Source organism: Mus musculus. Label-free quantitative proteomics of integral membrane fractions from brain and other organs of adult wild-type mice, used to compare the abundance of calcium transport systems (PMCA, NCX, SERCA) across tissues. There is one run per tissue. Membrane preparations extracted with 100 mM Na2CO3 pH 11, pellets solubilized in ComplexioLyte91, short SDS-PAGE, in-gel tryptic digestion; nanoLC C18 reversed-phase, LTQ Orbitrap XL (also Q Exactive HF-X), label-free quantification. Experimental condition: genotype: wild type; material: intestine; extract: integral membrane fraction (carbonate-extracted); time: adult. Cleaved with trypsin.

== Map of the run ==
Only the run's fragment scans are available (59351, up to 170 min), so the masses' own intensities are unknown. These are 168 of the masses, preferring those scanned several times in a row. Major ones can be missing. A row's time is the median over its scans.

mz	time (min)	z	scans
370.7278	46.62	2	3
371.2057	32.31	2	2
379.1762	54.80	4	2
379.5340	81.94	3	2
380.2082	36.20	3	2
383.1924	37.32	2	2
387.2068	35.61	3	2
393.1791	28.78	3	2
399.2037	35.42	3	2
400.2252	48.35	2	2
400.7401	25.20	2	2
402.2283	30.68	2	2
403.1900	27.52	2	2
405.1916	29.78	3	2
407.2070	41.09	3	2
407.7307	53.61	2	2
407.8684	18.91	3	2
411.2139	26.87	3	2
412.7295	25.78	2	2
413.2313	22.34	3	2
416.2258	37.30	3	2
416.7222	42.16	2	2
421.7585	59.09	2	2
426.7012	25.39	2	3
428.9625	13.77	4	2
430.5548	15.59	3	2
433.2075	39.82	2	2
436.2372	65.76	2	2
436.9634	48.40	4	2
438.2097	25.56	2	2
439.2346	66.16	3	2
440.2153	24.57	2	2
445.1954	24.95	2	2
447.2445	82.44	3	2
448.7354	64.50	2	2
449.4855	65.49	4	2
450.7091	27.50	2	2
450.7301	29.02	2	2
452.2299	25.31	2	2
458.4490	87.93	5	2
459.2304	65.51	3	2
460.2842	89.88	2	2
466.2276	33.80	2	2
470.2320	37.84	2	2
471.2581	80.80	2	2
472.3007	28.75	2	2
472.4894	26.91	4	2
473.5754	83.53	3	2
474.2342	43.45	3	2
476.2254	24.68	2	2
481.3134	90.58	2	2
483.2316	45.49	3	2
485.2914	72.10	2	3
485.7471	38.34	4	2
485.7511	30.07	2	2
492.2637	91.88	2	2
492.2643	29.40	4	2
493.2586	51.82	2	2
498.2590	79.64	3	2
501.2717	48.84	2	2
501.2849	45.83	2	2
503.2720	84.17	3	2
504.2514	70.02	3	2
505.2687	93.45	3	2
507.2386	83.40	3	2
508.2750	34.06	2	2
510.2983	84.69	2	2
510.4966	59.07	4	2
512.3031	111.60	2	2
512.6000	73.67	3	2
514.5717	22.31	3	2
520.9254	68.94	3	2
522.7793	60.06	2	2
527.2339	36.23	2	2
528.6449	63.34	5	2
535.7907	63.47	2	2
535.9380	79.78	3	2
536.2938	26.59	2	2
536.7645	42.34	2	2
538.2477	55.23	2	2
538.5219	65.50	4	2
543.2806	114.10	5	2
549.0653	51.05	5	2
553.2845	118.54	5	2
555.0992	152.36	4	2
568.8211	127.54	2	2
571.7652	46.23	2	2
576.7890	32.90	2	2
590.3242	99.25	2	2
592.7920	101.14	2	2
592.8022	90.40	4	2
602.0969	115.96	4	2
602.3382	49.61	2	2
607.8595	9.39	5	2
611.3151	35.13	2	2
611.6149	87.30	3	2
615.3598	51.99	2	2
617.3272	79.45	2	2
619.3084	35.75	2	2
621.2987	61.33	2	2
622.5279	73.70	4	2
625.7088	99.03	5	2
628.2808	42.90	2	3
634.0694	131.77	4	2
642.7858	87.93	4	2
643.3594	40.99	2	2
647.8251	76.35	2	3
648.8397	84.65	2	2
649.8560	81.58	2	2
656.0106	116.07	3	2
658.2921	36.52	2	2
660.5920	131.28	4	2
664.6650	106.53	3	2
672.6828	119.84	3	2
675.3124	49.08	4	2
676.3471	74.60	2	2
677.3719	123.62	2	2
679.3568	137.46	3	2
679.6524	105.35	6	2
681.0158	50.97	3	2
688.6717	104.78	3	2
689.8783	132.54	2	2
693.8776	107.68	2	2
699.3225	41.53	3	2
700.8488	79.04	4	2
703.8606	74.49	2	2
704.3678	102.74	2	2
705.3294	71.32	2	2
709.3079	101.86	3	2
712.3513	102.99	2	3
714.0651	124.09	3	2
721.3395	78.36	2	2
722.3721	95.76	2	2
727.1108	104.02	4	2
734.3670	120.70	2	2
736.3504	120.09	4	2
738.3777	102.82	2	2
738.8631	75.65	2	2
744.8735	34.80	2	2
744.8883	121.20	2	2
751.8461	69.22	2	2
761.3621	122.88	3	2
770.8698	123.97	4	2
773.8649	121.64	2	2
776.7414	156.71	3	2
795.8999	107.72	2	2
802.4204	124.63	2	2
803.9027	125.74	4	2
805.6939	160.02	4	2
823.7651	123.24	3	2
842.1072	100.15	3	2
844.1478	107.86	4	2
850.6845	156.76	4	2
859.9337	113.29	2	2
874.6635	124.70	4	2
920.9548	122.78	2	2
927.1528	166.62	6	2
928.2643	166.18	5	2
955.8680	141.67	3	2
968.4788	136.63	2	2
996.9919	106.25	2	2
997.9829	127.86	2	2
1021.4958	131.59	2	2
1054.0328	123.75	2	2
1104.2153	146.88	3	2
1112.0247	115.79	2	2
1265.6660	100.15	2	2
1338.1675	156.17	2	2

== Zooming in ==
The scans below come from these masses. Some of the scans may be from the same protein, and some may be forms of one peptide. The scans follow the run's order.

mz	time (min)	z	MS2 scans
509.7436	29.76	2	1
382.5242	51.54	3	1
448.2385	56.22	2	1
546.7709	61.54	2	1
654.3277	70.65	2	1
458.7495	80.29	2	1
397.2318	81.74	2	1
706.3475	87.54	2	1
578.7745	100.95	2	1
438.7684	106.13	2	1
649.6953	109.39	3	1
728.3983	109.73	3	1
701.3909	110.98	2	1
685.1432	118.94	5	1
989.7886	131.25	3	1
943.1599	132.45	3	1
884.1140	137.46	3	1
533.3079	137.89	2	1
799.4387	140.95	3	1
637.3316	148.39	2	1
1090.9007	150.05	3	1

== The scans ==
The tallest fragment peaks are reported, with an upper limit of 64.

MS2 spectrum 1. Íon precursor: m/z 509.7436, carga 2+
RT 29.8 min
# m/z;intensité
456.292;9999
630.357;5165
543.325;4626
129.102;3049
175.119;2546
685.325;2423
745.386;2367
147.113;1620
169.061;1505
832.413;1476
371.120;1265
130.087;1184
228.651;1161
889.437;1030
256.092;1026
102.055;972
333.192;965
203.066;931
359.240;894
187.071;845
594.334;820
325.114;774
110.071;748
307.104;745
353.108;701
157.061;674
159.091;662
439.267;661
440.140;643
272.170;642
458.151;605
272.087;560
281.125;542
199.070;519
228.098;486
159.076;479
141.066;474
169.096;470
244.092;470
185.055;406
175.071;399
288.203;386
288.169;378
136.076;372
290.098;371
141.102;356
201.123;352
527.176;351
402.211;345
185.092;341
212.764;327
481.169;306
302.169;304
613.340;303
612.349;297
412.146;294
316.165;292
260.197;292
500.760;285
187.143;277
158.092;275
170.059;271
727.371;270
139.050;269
First choice: EGSDSSPALR
Match confidence: secure, 99%
Source protein: NAD(P)H oxidase (H2O2-forming) (Duox2, A0A494BAW1)
Peak annotations: a1+ at 102.055 | int PA-CO at 141.102 | int SS-H2O at 157.061 | y1-NH3+ at 158.092 | a2+ at 159.076 | b2-H2O+ at 169.061 | int PA at 169.096 | int SS at 175.071 | y1+ at 175.119 | int SD-H2O at 185.055 | int SP at 185.092 | b2+ at 187.071 | int SD at 203.066 | b3-H2O+ at 256.092 | int SDS-H2O at 272.087 | y2+ at 288.203 | int SDS at 290.098 | y3+ at 359.240 | b4-H2O+ at 371.120 | y4-NH3+ at 439.267 | y4+ at 456.292 | b5-H2O+ at 458.151 | y5+ at 543.325 | y6-H2O+ at 612.349 | y6+ at 630.357 | y7-H2O+ at 727.371 | y7+ at 745.386 | y8+ at 832.413 | y9+ at 889.437

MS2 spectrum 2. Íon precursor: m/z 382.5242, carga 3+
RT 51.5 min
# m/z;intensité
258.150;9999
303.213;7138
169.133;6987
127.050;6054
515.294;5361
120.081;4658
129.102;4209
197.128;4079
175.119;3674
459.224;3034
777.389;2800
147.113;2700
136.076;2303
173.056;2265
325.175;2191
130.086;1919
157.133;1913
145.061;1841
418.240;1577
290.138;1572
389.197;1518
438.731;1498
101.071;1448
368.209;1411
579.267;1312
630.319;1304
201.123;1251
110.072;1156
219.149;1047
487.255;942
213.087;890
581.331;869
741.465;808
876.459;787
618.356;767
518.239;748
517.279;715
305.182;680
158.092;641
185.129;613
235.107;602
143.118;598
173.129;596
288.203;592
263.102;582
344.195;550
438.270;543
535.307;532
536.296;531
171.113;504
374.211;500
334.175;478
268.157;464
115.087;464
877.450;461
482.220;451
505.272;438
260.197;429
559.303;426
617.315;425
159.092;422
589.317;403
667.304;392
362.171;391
First choice: GDPVFDPDKR
Match confidence: secure, 99%
Source protein: NAD(P)H oxidase (H2O2-forming) (Duox2, A0A494BAW1)
Peak annotations: immonium F at 120.081 | a2+ at 145.061 | y1-NH3+ at 158.092 | int PV-CO at 169.133 | b2+ at 173.056 | y1+ at 175.119 | int PV at 197.128 | int DP at 213.087 | int FD-CO at 235.107 | y4++ at 258.150 | int FD at 263.102 | y2+ at 303.213 | y8+++ at 325.175 | int PVF at 344.195 | int VFD at 362.171 | y6++ at 389.197 | y3+ at 418.240 | y7++ at 438.731 | int DPVF at 459.224 | y8++ at 487.255 | y4+ at 515.294 | y5+ at 630.319 | y6+ at 777.389 | y7+ at 876.459

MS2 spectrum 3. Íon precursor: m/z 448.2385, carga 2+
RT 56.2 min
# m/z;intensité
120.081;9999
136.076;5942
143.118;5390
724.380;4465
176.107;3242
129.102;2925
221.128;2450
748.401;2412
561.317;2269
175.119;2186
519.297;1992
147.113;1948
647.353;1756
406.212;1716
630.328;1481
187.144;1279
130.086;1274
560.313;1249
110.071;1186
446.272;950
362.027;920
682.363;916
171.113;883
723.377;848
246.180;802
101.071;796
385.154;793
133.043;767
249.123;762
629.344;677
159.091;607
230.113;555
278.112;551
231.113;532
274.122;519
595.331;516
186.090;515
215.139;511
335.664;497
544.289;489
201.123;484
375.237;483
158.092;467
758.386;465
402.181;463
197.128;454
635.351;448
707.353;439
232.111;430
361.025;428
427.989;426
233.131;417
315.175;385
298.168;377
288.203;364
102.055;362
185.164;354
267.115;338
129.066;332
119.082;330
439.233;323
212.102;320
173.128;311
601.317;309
First choice: FTQLC[Carbamidomethyl]VK
Match confidence: secure, 99%
Source protein: NAD(P)H oxidase (H2O2-forming) (Duox2, A0A494BAW1)
Peak annotations: immonium Q at 101.071 | immonium F at 120.081 | y1-H2O+ at 129.102 | y1-NH3+ at 130.086 | immonium C(cam) at 133.043 | y1+ at 147.113 | a2+ at 221.128 | b2-H2O+ at 231.113 | y2+ at 246.180 | b2+ at 249.123 | int QLC[Carbamidomethyl] at 402.181 | y3+ at 406.212 | p-H2O++ at 439.233 | y4+ at 519.297 | y5-NH3+ at 630.328 | y5+ at 647.353 | y6+ at 748.401

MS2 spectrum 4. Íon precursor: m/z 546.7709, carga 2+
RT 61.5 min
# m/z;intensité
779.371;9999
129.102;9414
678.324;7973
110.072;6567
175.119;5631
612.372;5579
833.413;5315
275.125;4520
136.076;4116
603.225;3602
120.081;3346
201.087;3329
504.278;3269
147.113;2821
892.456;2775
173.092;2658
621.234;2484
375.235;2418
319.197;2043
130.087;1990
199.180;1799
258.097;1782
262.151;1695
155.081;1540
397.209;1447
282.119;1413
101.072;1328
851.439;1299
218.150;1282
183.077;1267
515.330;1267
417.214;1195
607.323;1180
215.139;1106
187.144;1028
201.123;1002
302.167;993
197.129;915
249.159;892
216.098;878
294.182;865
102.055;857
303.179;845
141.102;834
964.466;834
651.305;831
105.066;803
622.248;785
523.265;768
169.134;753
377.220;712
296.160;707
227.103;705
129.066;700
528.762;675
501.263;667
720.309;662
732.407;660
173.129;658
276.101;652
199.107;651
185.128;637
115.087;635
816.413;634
First choice: EALTC[Propionamide]ELSR
Match confidence: probable, 90%
Source protein: NAD(P)H oxidase (H2O2-forming) (Duox2, A0A494BAW1)
Peak annotations: a1+ at 102.055 | a2+ at 173.092 | y1+ at 175.119 | b2-H2O+ at 183.077 | b2+ at 201.087 | y2+ at 262.151 | b3-H2O+ at 296.160 | y3+ at 375.235 | b4-H2O+ at 397.209 | y4+ at 504.278 | y5+ at 678.324 | y6+ at 779.371 | y7+ at 892.456

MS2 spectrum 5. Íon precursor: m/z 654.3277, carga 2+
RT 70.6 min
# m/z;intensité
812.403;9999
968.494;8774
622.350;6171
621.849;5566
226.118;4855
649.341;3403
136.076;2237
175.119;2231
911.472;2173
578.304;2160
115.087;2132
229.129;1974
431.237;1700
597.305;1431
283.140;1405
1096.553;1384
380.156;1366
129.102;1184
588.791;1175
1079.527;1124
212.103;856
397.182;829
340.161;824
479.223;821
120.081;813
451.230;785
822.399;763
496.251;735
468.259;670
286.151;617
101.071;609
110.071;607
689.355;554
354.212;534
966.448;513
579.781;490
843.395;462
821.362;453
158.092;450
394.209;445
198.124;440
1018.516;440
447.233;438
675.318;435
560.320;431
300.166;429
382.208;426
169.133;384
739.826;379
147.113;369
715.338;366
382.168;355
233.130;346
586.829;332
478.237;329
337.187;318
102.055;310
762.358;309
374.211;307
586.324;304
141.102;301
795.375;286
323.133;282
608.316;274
First choice: GGPQGVYAFGAQR
Match confidence: secure, 99%
Source protein: NAD(P)H oxidase (H2O2-forming) (Duox2, A0A494BAW1)
Peak annotations: immonium Q at 101.071 | immonium F at 120.081 | immonium Y at 136.076 | y1-NH3+ at 158.092 | y1+ at 175.119 | int PQ-CO at 198.124 | b3+ at 212.103 | int PQ at 226.118 | int GPQ at 283.140 | y2-NH3+ at 286.151 | b4-NH3+ at 323.133 | b4+ at 340.161 | y3+ at 374.211 | b5-NH3+ at 380.156 | int PQGV at 382.208 | b5+ at 397.182 | y4+ at 431.237 | a6+ at 468.259 | b6-H2O+ at 478.237 | b6-NH3+ at 479.223 | b6+ at 496.251 | y5+ at 578.304 | y11-NH3++ at 588.791 | y11++ at 597.305 | y6+ at 649.341 | y7-NH3+ at 795.375 | y7+ at 812.403 | y8+ at 911.472 | y9+ at 968.494 | y10-NH3+ at 1079.527 | y10+ at 1096.553

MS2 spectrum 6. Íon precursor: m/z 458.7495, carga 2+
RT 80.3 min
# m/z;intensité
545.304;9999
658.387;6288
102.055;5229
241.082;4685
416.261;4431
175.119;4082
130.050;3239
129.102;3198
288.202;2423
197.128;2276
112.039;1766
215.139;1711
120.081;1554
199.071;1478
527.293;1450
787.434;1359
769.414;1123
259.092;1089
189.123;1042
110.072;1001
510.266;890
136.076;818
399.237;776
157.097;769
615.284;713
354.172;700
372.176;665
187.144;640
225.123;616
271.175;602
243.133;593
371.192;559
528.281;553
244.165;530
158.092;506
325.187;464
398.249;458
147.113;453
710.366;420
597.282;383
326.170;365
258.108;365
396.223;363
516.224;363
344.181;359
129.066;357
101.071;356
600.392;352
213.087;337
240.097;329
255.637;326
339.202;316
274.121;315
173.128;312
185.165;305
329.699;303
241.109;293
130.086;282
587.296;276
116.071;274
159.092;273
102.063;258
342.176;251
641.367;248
First choice: QELEQLR with an M+1 precursor
Match confidence: probable, 90%
Peak annotations: a1+ at 101.071 | immonium E at 102.055 | y1-NH3+ at 158.092 | y1+ at 175.119 | int EL-CO at 215.139 | int EL-H2O at 225.123 | b2-H2O+ at 240.097 | b2-NH3+ at 241.082 | int EL at 243.133 | b2+ at 258.108 | y2-NH3+ at 271.175 | y2+ at 288.202 | y5++ at 329.699 | b3+ at 371.192 | int ELE at 372.176 | y3-H2O+ at 398.249 | y3-NH3+ at 399.237 | y3+ at 416.261 | y4-H2O+ at 527.293 | y4-NH3+ at 528.281 | y4+ at 545.304 | y5-NH3+ at 641.367 | y5+ at 658.387 | y6-H2O+ at 769.414 | y6+ at 787.434

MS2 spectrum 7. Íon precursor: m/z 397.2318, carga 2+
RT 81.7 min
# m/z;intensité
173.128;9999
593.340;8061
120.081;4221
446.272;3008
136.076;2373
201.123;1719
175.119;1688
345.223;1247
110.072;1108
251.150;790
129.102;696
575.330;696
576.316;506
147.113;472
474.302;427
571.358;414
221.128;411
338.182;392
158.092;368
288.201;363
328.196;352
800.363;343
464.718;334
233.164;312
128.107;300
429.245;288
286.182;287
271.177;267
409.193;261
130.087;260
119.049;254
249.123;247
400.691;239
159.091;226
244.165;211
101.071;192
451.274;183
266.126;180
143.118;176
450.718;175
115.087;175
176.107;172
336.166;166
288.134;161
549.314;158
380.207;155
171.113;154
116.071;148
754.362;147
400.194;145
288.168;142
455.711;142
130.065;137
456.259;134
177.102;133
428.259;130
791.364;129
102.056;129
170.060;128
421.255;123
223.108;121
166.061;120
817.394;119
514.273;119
First choice: SLFTGLR
Match confidence: secure, 99%
Source protein: NAD(P)H oxidase (H2O2-forming) (Duox2, A0A494BAW1)
Peak annotations: immonium F at 120.081 | int GL-CO at 143.118 | y1-NH3+ at 158.092 | int GL at 171.113 | a2+ at 173.128 | y1+ at 175.119 | b2+ at 201.123 | int FT-CO at 221.128 | int FT at 249.123 | y2-NH3+ at 271.177 | y5-H2O++ at 288.168 | y2+ at 288.201 | y3-NH3+ at 328.196 | y3+ at 345.223 | y4-H2O+ at 428.259 | y4-NH3+ at 429.245 | y4+ at 446.272 | y5-H2O+ at 575.330 | y5-NH3+ at 576.316 | y5+ at 593.340

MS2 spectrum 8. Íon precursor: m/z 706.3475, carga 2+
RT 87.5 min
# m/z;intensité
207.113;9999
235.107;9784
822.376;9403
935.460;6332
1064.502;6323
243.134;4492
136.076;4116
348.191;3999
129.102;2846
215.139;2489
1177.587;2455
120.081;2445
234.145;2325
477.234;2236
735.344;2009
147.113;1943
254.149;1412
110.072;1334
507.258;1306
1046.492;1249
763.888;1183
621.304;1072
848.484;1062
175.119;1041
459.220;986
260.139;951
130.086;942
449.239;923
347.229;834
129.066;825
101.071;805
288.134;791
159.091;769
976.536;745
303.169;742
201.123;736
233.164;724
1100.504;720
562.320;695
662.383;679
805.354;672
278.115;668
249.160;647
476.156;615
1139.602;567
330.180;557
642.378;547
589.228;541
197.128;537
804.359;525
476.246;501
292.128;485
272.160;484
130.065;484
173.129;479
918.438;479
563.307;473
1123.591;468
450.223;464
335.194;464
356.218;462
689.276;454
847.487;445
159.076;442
First choice: SFIEISNNC[Carbamidomethyl]LSK
Match confidence: secure, 99%
Source protein: NAD(P)H oxidase (H2O2-forming) (Duox2, A0A494BAW1)
Peak annotations: immonium F at 120.081 | y1-H2O+ at 129.102 | y1-NH3+ at 130.086 | y1+ at 147.113 | int IS-CO at 173.129 | int IS at 201.123 | a2+ at 207.113 | int IE-CO at 215.139 | y2+ at 234.145 | b2+ at 235.107 | int IE at 243.134 | b3-H2O+ at 330.180 | y3+ at 347.229 | b3+ at 348.191 | int IEI at 356.218 | a4+ at 449.239 | b4-H2O+ at 459.220 | int SNNC[Carbamidomethyl] at 476.156 | b4+ at 477.234 | y4+ at 507.258 | y5+ at 621.304 | y6+ at 735.344 | y7-H2O+ at 804.359 | y7-NH3+ at 805.354 | y7+ at 822.376 | y8-NH3+ at 918.438 | y8+ at 935.460 | y9-H2O+ at 1046.492 | y9+ at 1064.502 | y10+ at 1177.587

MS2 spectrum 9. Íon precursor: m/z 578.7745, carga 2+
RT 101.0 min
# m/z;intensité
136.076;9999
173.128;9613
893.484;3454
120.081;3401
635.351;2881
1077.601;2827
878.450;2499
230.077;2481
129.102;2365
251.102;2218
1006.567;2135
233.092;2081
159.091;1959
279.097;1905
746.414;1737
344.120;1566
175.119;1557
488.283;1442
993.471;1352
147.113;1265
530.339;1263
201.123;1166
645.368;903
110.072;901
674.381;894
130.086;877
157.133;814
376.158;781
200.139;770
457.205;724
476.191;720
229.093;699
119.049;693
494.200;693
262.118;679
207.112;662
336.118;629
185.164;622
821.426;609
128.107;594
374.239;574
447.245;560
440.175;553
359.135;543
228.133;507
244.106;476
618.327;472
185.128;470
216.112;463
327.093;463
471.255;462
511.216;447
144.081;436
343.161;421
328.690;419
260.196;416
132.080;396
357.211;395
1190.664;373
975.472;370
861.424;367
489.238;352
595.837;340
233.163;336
First choice: YDGWFNNLK
Match confidence: secure, 99%
Source protein: NAD(P)H oxidase (H2O2-forming) (Duox2, A0A494BAW1)
Peak annotations: immonium F at 120.081 | y1-H2O+ at 129.102 | y1-NH3+ at 130.086 | immonium Y at 136.076 | y1+ at 147.113 | immonium W at 159.091 | int NL-CO at 200.139 | int GW-CO at 216.112 | int NL at 228.133 | int NN at 229.093 | int GW at 244.106 | a2+ at 251.102 | y2+ at 260.196 | int FN at 262.118 | b2+ at 279.097 | b3+ at 336.118 | y3-NH3+ at 357.211 | int DGW at 359.135 | y3+ at 374.239 | int FNN at 376.158 | y4-NH3+ at 471.255 | y4+ at 488.283 | y5-NH3+ at 618.327 | y5+ at 635.351 | y6+ at 821.426 | y7-NH3+ at 861.424 | y7+ at 878.450 | y8-H2O+ at 975.472 | y8+ at 993.471
Apparently also in the isolation window: SINDNIAIFTDVQKR (3+, m/z 578.64): y1+ at 175.119 | b2+ at 201.123 | y4+ at 530.339 | y5+ at 645.368 | y6+ at 746.414 | y7+ at 893.484 | y8+ at 1006.567 | y9+ at 1077.601

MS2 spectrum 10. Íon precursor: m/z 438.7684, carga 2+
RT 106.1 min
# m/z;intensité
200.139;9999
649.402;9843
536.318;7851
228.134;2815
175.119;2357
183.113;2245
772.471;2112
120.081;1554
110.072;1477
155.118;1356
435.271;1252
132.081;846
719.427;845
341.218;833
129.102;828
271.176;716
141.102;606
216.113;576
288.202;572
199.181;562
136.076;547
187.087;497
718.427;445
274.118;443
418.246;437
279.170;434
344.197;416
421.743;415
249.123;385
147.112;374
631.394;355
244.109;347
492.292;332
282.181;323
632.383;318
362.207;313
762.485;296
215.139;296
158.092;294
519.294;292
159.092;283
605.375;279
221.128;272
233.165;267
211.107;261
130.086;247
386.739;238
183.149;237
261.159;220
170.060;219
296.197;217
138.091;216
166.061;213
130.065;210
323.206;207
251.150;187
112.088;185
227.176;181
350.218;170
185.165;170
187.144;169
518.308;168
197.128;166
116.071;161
First choice: NLITFLR
Match confidence: secure, 99%
Source protein: NAD(P)H oxidase (H2O2-forming) (Duox2, A0A494BAW1)
Peak annotations: immonium R-NH3 at 112.088 | immonium F at 120.081 | y1-NH3+ at 158.092 | y1+ at 175.119 | int IT-CO at 187.144 | int IT-H2O at 197.128 | int LI-CO at 199.181 | a2+ at 200.139 | b2-NH3+ at 211.107 | int IT at 215.139 | int TF-CO at 221.128 | int LI at 227.176 | b2+ at 228.134 | int FL-CO at 233.165 | int TF at 249.123 | int FL at 261.159 | y2-NH3+ at 271.176 | y2+ at 288.202 | b3-H2O+ at 323.206 | b3+ at 341.218 | int ITF-H2O at 344.197 | int ITF at 362.207 | y3-NH3+ at 418.246 | y3+ at 435.271 | y4-H2O+ at 518.308 | y4-NH3+ at 519.294 | y4+ at 536.318 | y5-H2O+ at 631.394 | y5+ at 649.402 | y6+ at 762.485

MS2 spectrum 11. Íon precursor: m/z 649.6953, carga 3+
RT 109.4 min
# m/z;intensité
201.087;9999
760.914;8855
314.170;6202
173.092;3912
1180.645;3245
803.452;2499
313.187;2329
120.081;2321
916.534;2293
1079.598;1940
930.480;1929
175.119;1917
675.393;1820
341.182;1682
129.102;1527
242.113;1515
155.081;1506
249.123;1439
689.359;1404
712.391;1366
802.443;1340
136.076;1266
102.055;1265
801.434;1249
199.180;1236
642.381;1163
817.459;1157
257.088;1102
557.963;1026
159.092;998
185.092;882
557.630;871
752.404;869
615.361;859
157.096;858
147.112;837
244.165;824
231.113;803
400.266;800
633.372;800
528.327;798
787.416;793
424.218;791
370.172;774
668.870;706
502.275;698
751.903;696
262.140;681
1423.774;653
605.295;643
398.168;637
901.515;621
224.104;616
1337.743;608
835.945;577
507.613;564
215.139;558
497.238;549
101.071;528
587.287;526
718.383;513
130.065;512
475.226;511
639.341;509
First choice: AELLPSGVTYLQFQRPK
Match confidence: secure, 99%
Source protein: NAD(P)H oxidase (H2O2-forming) (Duox2, A0A494BAW1)
Peak annotations: immonium Q at 101.071 | immonium E at 102.055 | immonium F at 120.081 | y1-H2O+ at 129.102 | immonium Y at 136.076 | y1+ at 147.112 | int GV at 157.096 | a2+ at 173.092 | int PS at 185.092 | b2+ at 201.087 | int PSG-H2O at 224.104 | int PSG at 242.113 | y2+ at 244.165 | b3+ at 314.170 | int PSGV at 341.182 | y3+ at 400.266 | y4+ at 528.327 | int PSGVTY at 605.295 | y11++ at 668.870 | y5+ at 675.393 | y12++ at 712.391 | y13-H2O++ at 751.903 | y13-NH3++ at 752.404 | y13++ at 760.914 | y6+ at 803.452 | y14++ at 817.459 | y7+ at 916.534 | y8+ at 1079.598 | y9+ at 1180.645 | y12+ at 1423.774

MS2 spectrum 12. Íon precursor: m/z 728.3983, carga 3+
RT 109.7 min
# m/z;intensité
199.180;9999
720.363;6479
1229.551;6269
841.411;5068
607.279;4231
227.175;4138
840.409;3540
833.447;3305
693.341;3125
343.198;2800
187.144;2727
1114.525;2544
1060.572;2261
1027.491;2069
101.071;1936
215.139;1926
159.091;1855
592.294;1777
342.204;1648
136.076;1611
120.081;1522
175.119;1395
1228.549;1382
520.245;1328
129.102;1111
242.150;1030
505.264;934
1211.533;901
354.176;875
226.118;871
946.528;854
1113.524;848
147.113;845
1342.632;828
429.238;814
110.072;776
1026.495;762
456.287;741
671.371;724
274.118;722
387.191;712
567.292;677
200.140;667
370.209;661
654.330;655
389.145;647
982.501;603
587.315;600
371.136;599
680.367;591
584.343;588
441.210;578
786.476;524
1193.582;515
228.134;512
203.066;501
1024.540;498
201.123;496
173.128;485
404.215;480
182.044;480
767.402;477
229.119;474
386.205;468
First choice: TIQLQSPQQVNLILSSNSGR
Match confidence: secure, 99%
Source protein: NAD(P)H oxidase (H2O2-forming) (Duox2, A0A494BAW1)
Peak annotations: immonium Q at 101.071 | y1+ at 175.119 | a2+ at 187.144 | b2+ at 215.139 | b3+ at 343.198 | int PQQ at 354.176 | int QLQ at 370.209 | int QSPQ at 441.210 | y5+ at 520.245 | int PQQVN at 567.292 | b5+ at 584.343 | y6+ at 607.279 | b6+ at 671.371 | int PQQVNL at 680.367 | y7+ at 720.363 | y8+ at 833.447 | y9+ at 946.528 | b9+ at 1024.540 | y10+ at 1060.572
Apparently also in the isolation window: LLDSWFTSTQEK (2+, m/z 727.86): y1+ at 147.113 | b2+ at 227.175 | b3+ at 342.204 | y3+ at 404.215 | y4+ at 505.264 | y5+ at 592.294 | y6+ at 693.341 | y7+ at 840.409 | y9+ at 1113.524 | y10+ at 1228.549

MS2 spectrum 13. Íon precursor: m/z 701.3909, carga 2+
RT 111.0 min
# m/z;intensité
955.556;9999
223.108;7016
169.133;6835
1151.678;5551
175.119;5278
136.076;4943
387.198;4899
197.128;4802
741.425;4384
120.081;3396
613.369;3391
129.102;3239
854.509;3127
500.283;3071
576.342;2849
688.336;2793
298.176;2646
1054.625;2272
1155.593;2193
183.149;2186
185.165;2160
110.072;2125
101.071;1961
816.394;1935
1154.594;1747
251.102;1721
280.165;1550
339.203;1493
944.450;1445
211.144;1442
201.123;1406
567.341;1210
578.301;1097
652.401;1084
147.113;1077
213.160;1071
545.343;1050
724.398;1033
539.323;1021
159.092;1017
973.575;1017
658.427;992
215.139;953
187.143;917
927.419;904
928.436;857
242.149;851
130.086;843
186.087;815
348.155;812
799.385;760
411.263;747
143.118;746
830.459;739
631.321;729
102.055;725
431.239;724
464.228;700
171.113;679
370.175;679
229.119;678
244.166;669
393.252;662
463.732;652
First choice: SYPVTLQLLPDR
Match confidence: secure, 99%
Source protein: NAD(P)H oxidase (H2O2-forming) (Duox2, A0A494BAW1)
Peak annotations: immonium Q at 101.071 | immonium Y at 136.076 | int PV-CO at 169.133 | y1+ at 175.119 | int LP-CO at 183.149 | int TL-CO at 187.143 | int PV at 197.128 | int VT at 201.123 | int LP at 211.144 | int TL at 215.139 | a2+ at 223.108 | int LQ at 242.149 | b2+ at 251.102 | int PVT-H2O at 280.165 | int PVT at 298.176 | b3+ at 348.155 | y3-NH3+ at 370.175 | y3+ at 387.198 | int PVTL at 411.263 | y4+ at 500.283 | int PVTLQ at 539.323 | y10-H2O++ at 567.341 | y10++ at 576.342 | y5+ at 613.369 | int PVTLQL at 652.401 | y6-NH3+ at 724.398 | y6+ at 741.425 | y7+ at 854.509 | y8+ at 955.556 | y9+ at 1054.625 | y10+ at 1151.678

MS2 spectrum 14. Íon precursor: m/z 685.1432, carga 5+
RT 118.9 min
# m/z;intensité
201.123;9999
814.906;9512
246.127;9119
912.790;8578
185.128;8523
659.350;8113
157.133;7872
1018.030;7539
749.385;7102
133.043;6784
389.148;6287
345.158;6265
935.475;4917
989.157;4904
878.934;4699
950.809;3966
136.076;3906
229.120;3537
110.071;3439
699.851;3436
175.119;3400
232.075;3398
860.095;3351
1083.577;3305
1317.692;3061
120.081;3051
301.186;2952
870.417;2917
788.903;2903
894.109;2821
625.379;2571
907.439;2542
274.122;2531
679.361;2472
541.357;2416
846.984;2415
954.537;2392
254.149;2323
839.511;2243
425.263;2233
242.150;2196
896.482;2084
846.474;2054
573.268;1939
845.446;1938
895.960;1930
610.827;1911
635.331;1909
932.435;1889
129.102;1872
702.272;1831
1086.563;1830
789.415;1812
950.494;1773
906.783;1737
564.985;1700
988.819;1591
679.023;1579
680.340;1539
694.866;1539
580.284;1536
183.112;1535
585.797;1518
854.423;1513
First choice: IAC[Carbamidomethyl]LDLGTNEYHPFTLTSAPHEDTLSLHIR
Match confidence: secure, 99%
Source protein: NAD(P)H oxidase (H2O2-forming) (Duox2, A0A494BAW1)
Peak annotations: immonium H at 110.071 | immonium F at 120.081 | immonium C(cam) at 133.043 | immonium Y at 136.076 | a2+ at 157.133 | y1+ at 175.119 | int LS-H2O at 183.112 | b2+ at 185.128 | int LS at 201.123 | int LD at 229.120 | int AC[Carbamidomethyl] at 232.075 | int C[Carbamidomethyl]L-CO at 246.127 | int C[Carbamidomethyl]L at 274.122 | b3+ at 345.158 | int C[Carbamidomethyl]LD at 389.148 | y3+ at 425.263 | b5+ at 573.268 | y10++ at 610.827 | y5+ at 625.379 | y11++ at 659.350 | y18+++ at 679.023 | y18+++ isotope at 679.361 | y12++ at 694.866 | y14++ at 788.903 | y7+ at 839.511 | y15++ at 845.446 | y22+++ at 860.095 | y16++ at 895.960 | y24+++ at 912.790 | y25+++ at 950.494 | y8+ at 954.537 | y26+++ at 988.819 | y26+++ isotope at 989.157 | y18++ at 1018.030 | y9+ at 1083.577 | y19++ at 1086.563 | y11+ at 1317.692

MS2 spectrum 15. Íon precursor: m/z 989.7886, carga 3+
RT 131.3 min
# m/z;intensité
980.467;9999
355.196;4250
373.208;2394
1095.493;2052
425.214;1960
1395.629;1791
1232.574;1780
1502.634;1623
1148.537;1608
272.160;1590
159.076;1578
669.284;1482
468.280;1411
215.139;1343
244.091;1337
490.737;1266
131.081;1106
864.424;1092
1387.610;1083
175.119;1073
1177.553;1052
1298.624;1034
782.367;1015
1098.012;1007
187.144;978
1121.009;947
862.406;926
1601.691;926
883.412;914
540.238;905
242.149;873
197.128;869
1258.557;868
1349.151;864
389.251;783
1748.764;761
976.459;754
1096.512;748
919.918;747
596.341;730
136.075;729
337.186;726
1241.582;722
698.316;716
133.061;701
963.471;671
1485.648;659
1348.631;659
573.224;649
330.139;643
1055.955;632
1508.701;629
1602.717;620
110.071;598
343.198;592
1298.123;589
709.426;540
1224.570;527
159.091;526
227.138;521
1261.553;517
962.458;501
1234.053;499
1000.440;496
First choice: DQSNQVTGWLDGSAIYGSSHSWSDTLR
Match confidence: secure, 99%
Source protein: NAD(P)H oxidase (H2O2-forming) (Duox2, A0A494BAW1)
Peak annotations: immonium H at 110.071 | immonium Y at 136.075 | immonium W at 159.091 | y1+ at 175.119 | b2+ at 244.091 | int SAI at 272.160 | int QSN at 330.139 | y3+ at 389.251 | b5+ at 573.224 | y12++ at 698.316 | y16++ at 862.406 | y7+ at 864.424 | y17++ at 919.918 | y18++ at 976.459 | y20++ at 1098.012 | y21++ at 1148.537 | y11+ at 1232.574 | y12+ at 1395.629 | y13+ at 1508.701

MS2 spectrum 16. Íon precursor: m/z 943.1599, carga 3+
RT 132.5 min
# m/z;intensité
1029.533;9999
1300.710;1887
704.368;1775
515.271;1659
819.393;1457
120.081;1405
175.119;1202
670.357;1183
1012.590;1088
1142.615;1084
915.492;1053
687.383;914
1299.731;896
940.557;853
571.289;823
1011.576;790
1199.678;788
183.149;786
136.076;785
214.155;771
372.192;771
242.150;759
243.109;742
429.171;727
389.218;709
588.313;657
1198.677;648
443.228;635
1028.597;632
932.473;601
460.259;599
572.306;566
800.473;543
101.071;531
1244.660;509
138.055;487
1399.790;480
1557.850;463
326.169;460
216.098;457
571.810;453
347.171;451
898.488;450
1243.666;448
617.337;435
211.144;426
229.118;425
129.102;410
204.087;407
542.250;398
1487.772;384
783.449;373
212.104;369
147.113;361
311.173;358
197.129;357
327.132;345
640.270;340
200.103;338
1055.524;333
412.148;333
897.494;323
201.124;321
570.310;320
First choice: QLFAQVLDINQADAGTLPLDSSQQVR
Match confidence: secure, 99%
Source protein: NAD(P)H oxidase (H2O2-forming) (Duox2, A0A494BAW1)
Peak annotations: a1+ at 101.071 | immonium F at 120.081 | y1+ at 175.119 | int LP-CO at 183.149 | int AQ at 200.103 | int LD-CO at 201.124 | int LP at 211.144 | a2+ at 214.155 | int SQ at 216.098 | int LD at 229.118 | b2+ at 242.150 | int NQ at 243.109 | int PLD at 326.169 | int FAQ at 347.171 | b3-NH3+ at 372.192 | b3+ at 389.218 | int NQAD at 429.171 | b4-NH3+ at 443.228 | b4+ at 460.259 | y9++ at 515.271 | b5-H2O+ at 570.310 | b5-NH3+ at 571.289 | y10++ at 571.810 | b5+ at 588.313 | y5+ at 617.337 | b6-NH3+ at 670.357 | b6+ at 687.383 | y6+ at 704.368 | b7-NH3+ at 783.449 | b7+ at 800.473 | y7+ at 819.393 | b8-H2O+ at 897.494 | b8+ at 915.492 | y8+ at 932.473 | y9+ at 1029.533 | b10+ at 1142.615 | y11+ at 1243.666 | y11+ isotope at 1244.660

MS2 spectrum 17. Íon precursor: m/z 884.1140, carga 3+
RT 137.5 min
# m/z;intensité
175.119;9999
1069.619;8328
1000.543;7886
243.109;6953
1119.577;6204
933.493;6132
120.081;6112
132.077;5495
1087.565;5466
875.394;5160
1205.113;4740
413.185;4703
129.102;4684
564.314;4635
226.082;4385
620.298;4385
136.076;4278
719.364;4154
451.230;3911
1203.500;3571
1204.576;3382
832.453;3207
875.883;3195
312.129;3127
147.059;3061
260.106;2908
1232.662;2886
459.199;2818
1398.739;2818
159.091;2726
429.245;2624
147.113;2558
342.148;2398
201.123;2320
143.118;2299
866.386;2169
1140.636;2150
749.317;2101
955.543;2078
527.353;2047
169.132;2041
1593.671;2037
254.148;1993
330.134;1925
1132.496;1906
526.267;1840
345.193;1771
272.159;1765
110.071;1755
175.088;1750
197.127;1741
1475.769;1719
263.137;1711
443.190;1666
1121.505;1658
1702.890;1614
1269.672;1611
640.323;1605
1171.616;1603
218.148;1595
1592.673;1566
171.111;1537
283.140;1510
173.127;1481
First choice: unassigned

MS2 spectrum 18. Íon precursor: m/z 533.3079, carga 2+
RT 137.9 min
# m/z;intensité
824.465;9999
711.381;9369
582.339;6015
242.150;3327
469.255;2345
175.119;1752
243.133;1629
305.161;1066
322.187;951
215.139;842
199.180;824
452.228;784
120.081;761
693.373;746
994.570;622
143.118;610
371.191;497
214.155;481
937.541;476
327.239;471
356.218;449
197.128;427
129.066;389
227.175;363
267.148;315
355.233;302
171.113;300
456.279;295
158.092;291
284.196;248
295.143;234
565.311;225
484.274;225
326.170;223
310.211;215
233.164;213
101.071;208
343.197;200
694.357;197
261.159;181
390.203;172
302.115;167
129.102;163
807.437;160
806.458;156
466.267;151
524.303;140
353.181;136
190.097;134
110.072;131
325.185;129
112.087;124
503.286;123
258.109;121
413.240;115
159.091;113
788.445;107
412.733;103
First choice: AGILEIFFR
Match confidence: secure, 99%
Source protein: NAD(P)H oxidase (H2O2-forming) (Duox2, A0A494BAW1)
Peak annotations: a2+ at 101.071 | immonium R-NH3 at 112.087 | immonium F at 120.081 | b2+ at 129.066 | int GI-CO at 143.118 | y1-NH3+ at 158.092 | int GI at 171.113 | y1+ at 175.119 | int IL-CO at 199.180 | a3+ at 214.155 | int LE-CO at 215.139 | int IL at 227.175 | int IF-CO at 233.164 | b3+ at 242.150 | int LE at 243.133 | int IF at 261.159 | int FF-CO at 267.148 | int GIL at 284.196 | int FF at 295.143 | y2-NH3+ at 305.161 | y2+ at 322.187 | a4+ at 327.239 | b4+ at 355.233 | int ILE at 356.218 | int EIF at 390.203 | y6++ at 412.733 | int GILE at 413.240 | y3-NH3+ at 452.228 | a5+ at 456.279 | b5-H2O+ at 466.267 | y3+ at 469.255 | b5+ at 484.274 | int LEIF at 503.286 | p-H2O++ at 524.303 | y4-NH3+ at 565.311 | y4+ at 582.339 | y5-H2O+ at 693.373 | y5-NH3+ at 694.357 | y5+ at 711.381 | y6-H2O+ at 806.458 | y6-NH3+ at 807.437 | y6+ at 824.465 | y7+ at 937.541 | y8+ at 994.570

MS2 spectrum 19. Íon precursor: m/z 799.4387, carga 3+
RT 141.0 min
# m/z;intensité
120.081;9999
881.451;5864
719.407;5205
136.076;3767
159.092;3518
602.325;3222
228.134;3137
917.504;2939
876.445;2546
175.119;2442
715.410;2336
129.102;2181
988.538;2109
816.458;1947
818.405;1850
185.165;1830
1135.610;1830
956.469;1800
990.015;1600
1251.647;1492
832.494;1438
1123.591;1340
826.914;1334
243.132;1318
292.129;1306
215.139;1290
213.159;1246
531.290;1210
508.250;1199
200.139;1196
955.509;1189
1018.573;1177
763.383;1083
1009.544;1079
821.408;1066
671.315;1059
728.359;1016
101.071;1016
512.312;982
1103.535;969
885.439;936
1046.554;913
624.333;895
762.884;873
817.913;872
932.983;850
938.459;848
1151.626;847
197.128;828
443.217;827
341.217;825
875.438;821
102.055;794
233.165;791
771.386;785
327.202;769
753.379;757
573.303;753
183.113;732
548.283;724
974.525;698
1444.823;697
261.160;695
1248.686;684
First choice: VIATYQNIALYQWLPSFLQK
Match confidence: probable, 90%
Source protein: NAD(P)H oxidase (H2O2-forming) (Duox2, A0A494BAW1)
Peak annotations: immonium Q at 101.071 | immonium F at 120.081 | y1-H2O+ at 129.102 | immonium Y at 136.076 | immonium W at 159.092 | a2+ at 185.165 | b2+ at 213.159 | int PSFLQ at 573.303 | y6+ at 719.407 | y7+ at 832.494 | b9+ at 974.525 | y8+ at 1018.573

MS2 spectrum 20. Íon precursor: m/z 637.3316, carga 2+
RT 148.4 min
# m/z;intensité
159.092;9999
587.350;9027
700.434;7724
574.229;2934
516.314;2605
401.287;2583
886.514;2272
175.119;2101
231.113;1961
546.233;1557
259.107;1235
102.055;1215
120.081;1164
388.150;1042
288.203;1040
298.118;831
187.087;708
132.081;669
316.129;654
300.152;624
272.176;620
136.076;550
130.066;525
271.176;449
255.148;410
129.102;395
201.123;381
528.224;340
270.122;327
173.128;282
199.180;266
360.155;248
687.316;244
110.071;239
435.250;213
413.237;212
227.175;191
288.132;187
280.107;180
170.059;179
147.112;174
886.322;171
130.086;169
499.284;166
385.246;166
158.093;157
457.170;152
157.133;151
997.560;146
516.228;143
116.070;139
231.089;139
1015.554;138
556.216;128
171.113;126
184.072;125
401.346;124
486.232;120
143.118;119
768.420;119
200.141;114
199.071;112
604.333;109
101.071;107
First choice: [Gln->pyro-Glu]-QFEWLADIIR
Match confidence: secure, 99%
Source protein: NAD(P)H oxidase (H2O2-forming) (Duox2, A0A494BAW1)
Peak annotations: immonium Q at 101.071 | immonium E at 102.055 | immonium F at 120.081 | y1-NH3+ at 158.093 | immonium W at 159.092 | y1+ at 175.119 | int II-CO at 199.180 | int II at 227.175 | a2+ at 231.113 | b2+ at 259.107 | y2-NH3+ at 271.176 | int EW-CO at 288.132 | y2+ at 288.203 | int EW-H2O at 298.118 | int EW at 316.129 | a3+ at 360.155 | b3+ at 388.150 | y3+ at 401.287 | int LADI at 413.237 | y7-NH3++ at 435.250 | int WLAD at 486.232 | y4-NH3+ at 499.284 | y4+ at 516.314 | a4+ at 546.233 | b4-H2O+ at 556.216 | b4+ at 574.229 | y5+ at 587.350 | b5+ at 687.316 | y6+ at 700.434 | y7+ at 886.514 | y8+ at 1015.554

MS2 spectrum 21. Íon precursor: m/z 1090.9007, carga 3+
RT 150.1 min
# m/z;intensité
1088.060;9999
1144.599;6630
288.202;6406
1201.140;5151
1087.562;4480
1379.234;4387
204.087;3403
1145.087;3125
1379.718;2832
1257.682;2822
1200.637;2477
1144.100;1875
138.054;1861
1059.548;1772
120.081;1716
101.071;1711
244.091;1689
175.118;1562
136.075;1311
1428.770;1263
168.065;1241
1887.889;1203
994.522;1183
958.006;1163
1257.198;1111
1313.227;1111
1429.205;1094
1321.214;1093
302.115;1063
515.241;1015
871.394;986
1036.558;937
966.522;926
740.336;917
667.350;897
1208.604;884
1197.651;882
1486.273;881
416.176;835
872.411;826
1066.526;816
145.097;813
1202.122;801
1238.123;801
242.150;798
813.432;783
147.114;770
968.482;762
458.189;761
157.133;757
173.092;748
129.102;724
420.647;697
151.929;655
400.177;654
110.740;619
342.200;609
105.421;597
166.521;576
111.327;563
First choice: TAQDVDQLLLGMASQISELEDRIVIEDLR
Match confidence: probable, 90%
Source protein: NAD(P)H oxidase (H2O2-forming) (Duox2, A0A494BAW1)
Peak annotations: immonium Q at 101.071 | a2+ at 145.097 | b2+ at 173.092 | y1+ at 175.118 | y2+ at 288.202 | int VIE at 342.200 | b4+ at 416.176 | int QDVD at 458.189 | b5+ at 515.241 | y16++ at 958.006 | y19++ at 1087.562 | y19++ isotope at 1088.060 | y20++ at 1144.100 | y21++ at 1200.637 | y21++ isotope at 1201.140 | y10+ at 1257.682 | y23++ at 1321.214

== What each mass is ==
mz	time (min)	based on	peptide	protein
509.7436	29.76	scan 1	EGSDSSPALR	Duox2
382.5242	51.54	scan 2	GDPVFDPDKR	Duox2
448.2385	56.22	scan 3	FTQLC[Carbamidomethyl]VK	Duox2
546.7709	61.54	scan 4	EALTC[Propionamide]ELSR	Duox2
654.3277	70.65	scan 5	GGPQGVYAFGAQR	Duox2
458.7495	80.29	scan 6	QELEQLR with an M+1 precursor	-
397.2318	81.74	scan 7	SLFTGLR	Duox2
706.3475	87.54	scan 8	SFIEISNNC[Carbamidomethyl]LSK	Duox2
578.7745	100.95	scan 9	YDGWFNNLK	Duox2
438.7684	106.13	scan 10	NLITFLR	Duox2
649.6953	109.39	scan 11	AELLPSGVTYLQFQRPK	Duox2
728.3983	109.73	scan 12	TIQLQSPQQVNLILSSNSGR	Duox2
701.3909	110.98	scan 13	SYPVTLQLLPDR	Duox2
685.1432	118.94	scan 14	IAC[Carbamidomethyl]LDLGTNEYHPFTLTSAPHEDTLSLHIR	Duox2
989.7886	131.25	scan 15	DQSNQVTGWLDGSAIYGSSHSWSDTLR	Duox2
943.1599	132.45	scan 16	QLFAQVLDINQADAGTLPLDSSQQVR	Duox2
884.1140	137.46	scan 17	unassigned	-
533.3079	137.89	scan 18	AGILEIFFR	Duox2
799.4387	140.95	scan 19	VIATYQNIALYQWLPSFLQK	Duox2
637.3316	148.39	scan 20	[Gln->pyro-Glu]-QFEWLADIIR	Duox2
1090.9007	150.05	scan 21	TAQDVDQLLLGMASQISELEDRIVIEDLR	Duox2

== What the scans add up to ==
- Scans 1, 2, 3, 4, 5, 7, 8, 9, 10, 11, 12, 13, 14, 15, 16, 18, 19, 20 and 21: 19 peptides of NAD(P)H oxidase (H2O2-forming) (Duox2, A0A494BAW1). These scans cover residues 38-46, 136-145, 170-196, 232-244, 289-308, 359-368, 383-411, 659-670, 684-703, 765-808, 886-897, 937-943, 1101-1107, 1274-1290, 1302-1331, 1422-1431 and 1476-1482 of its 1545 residues.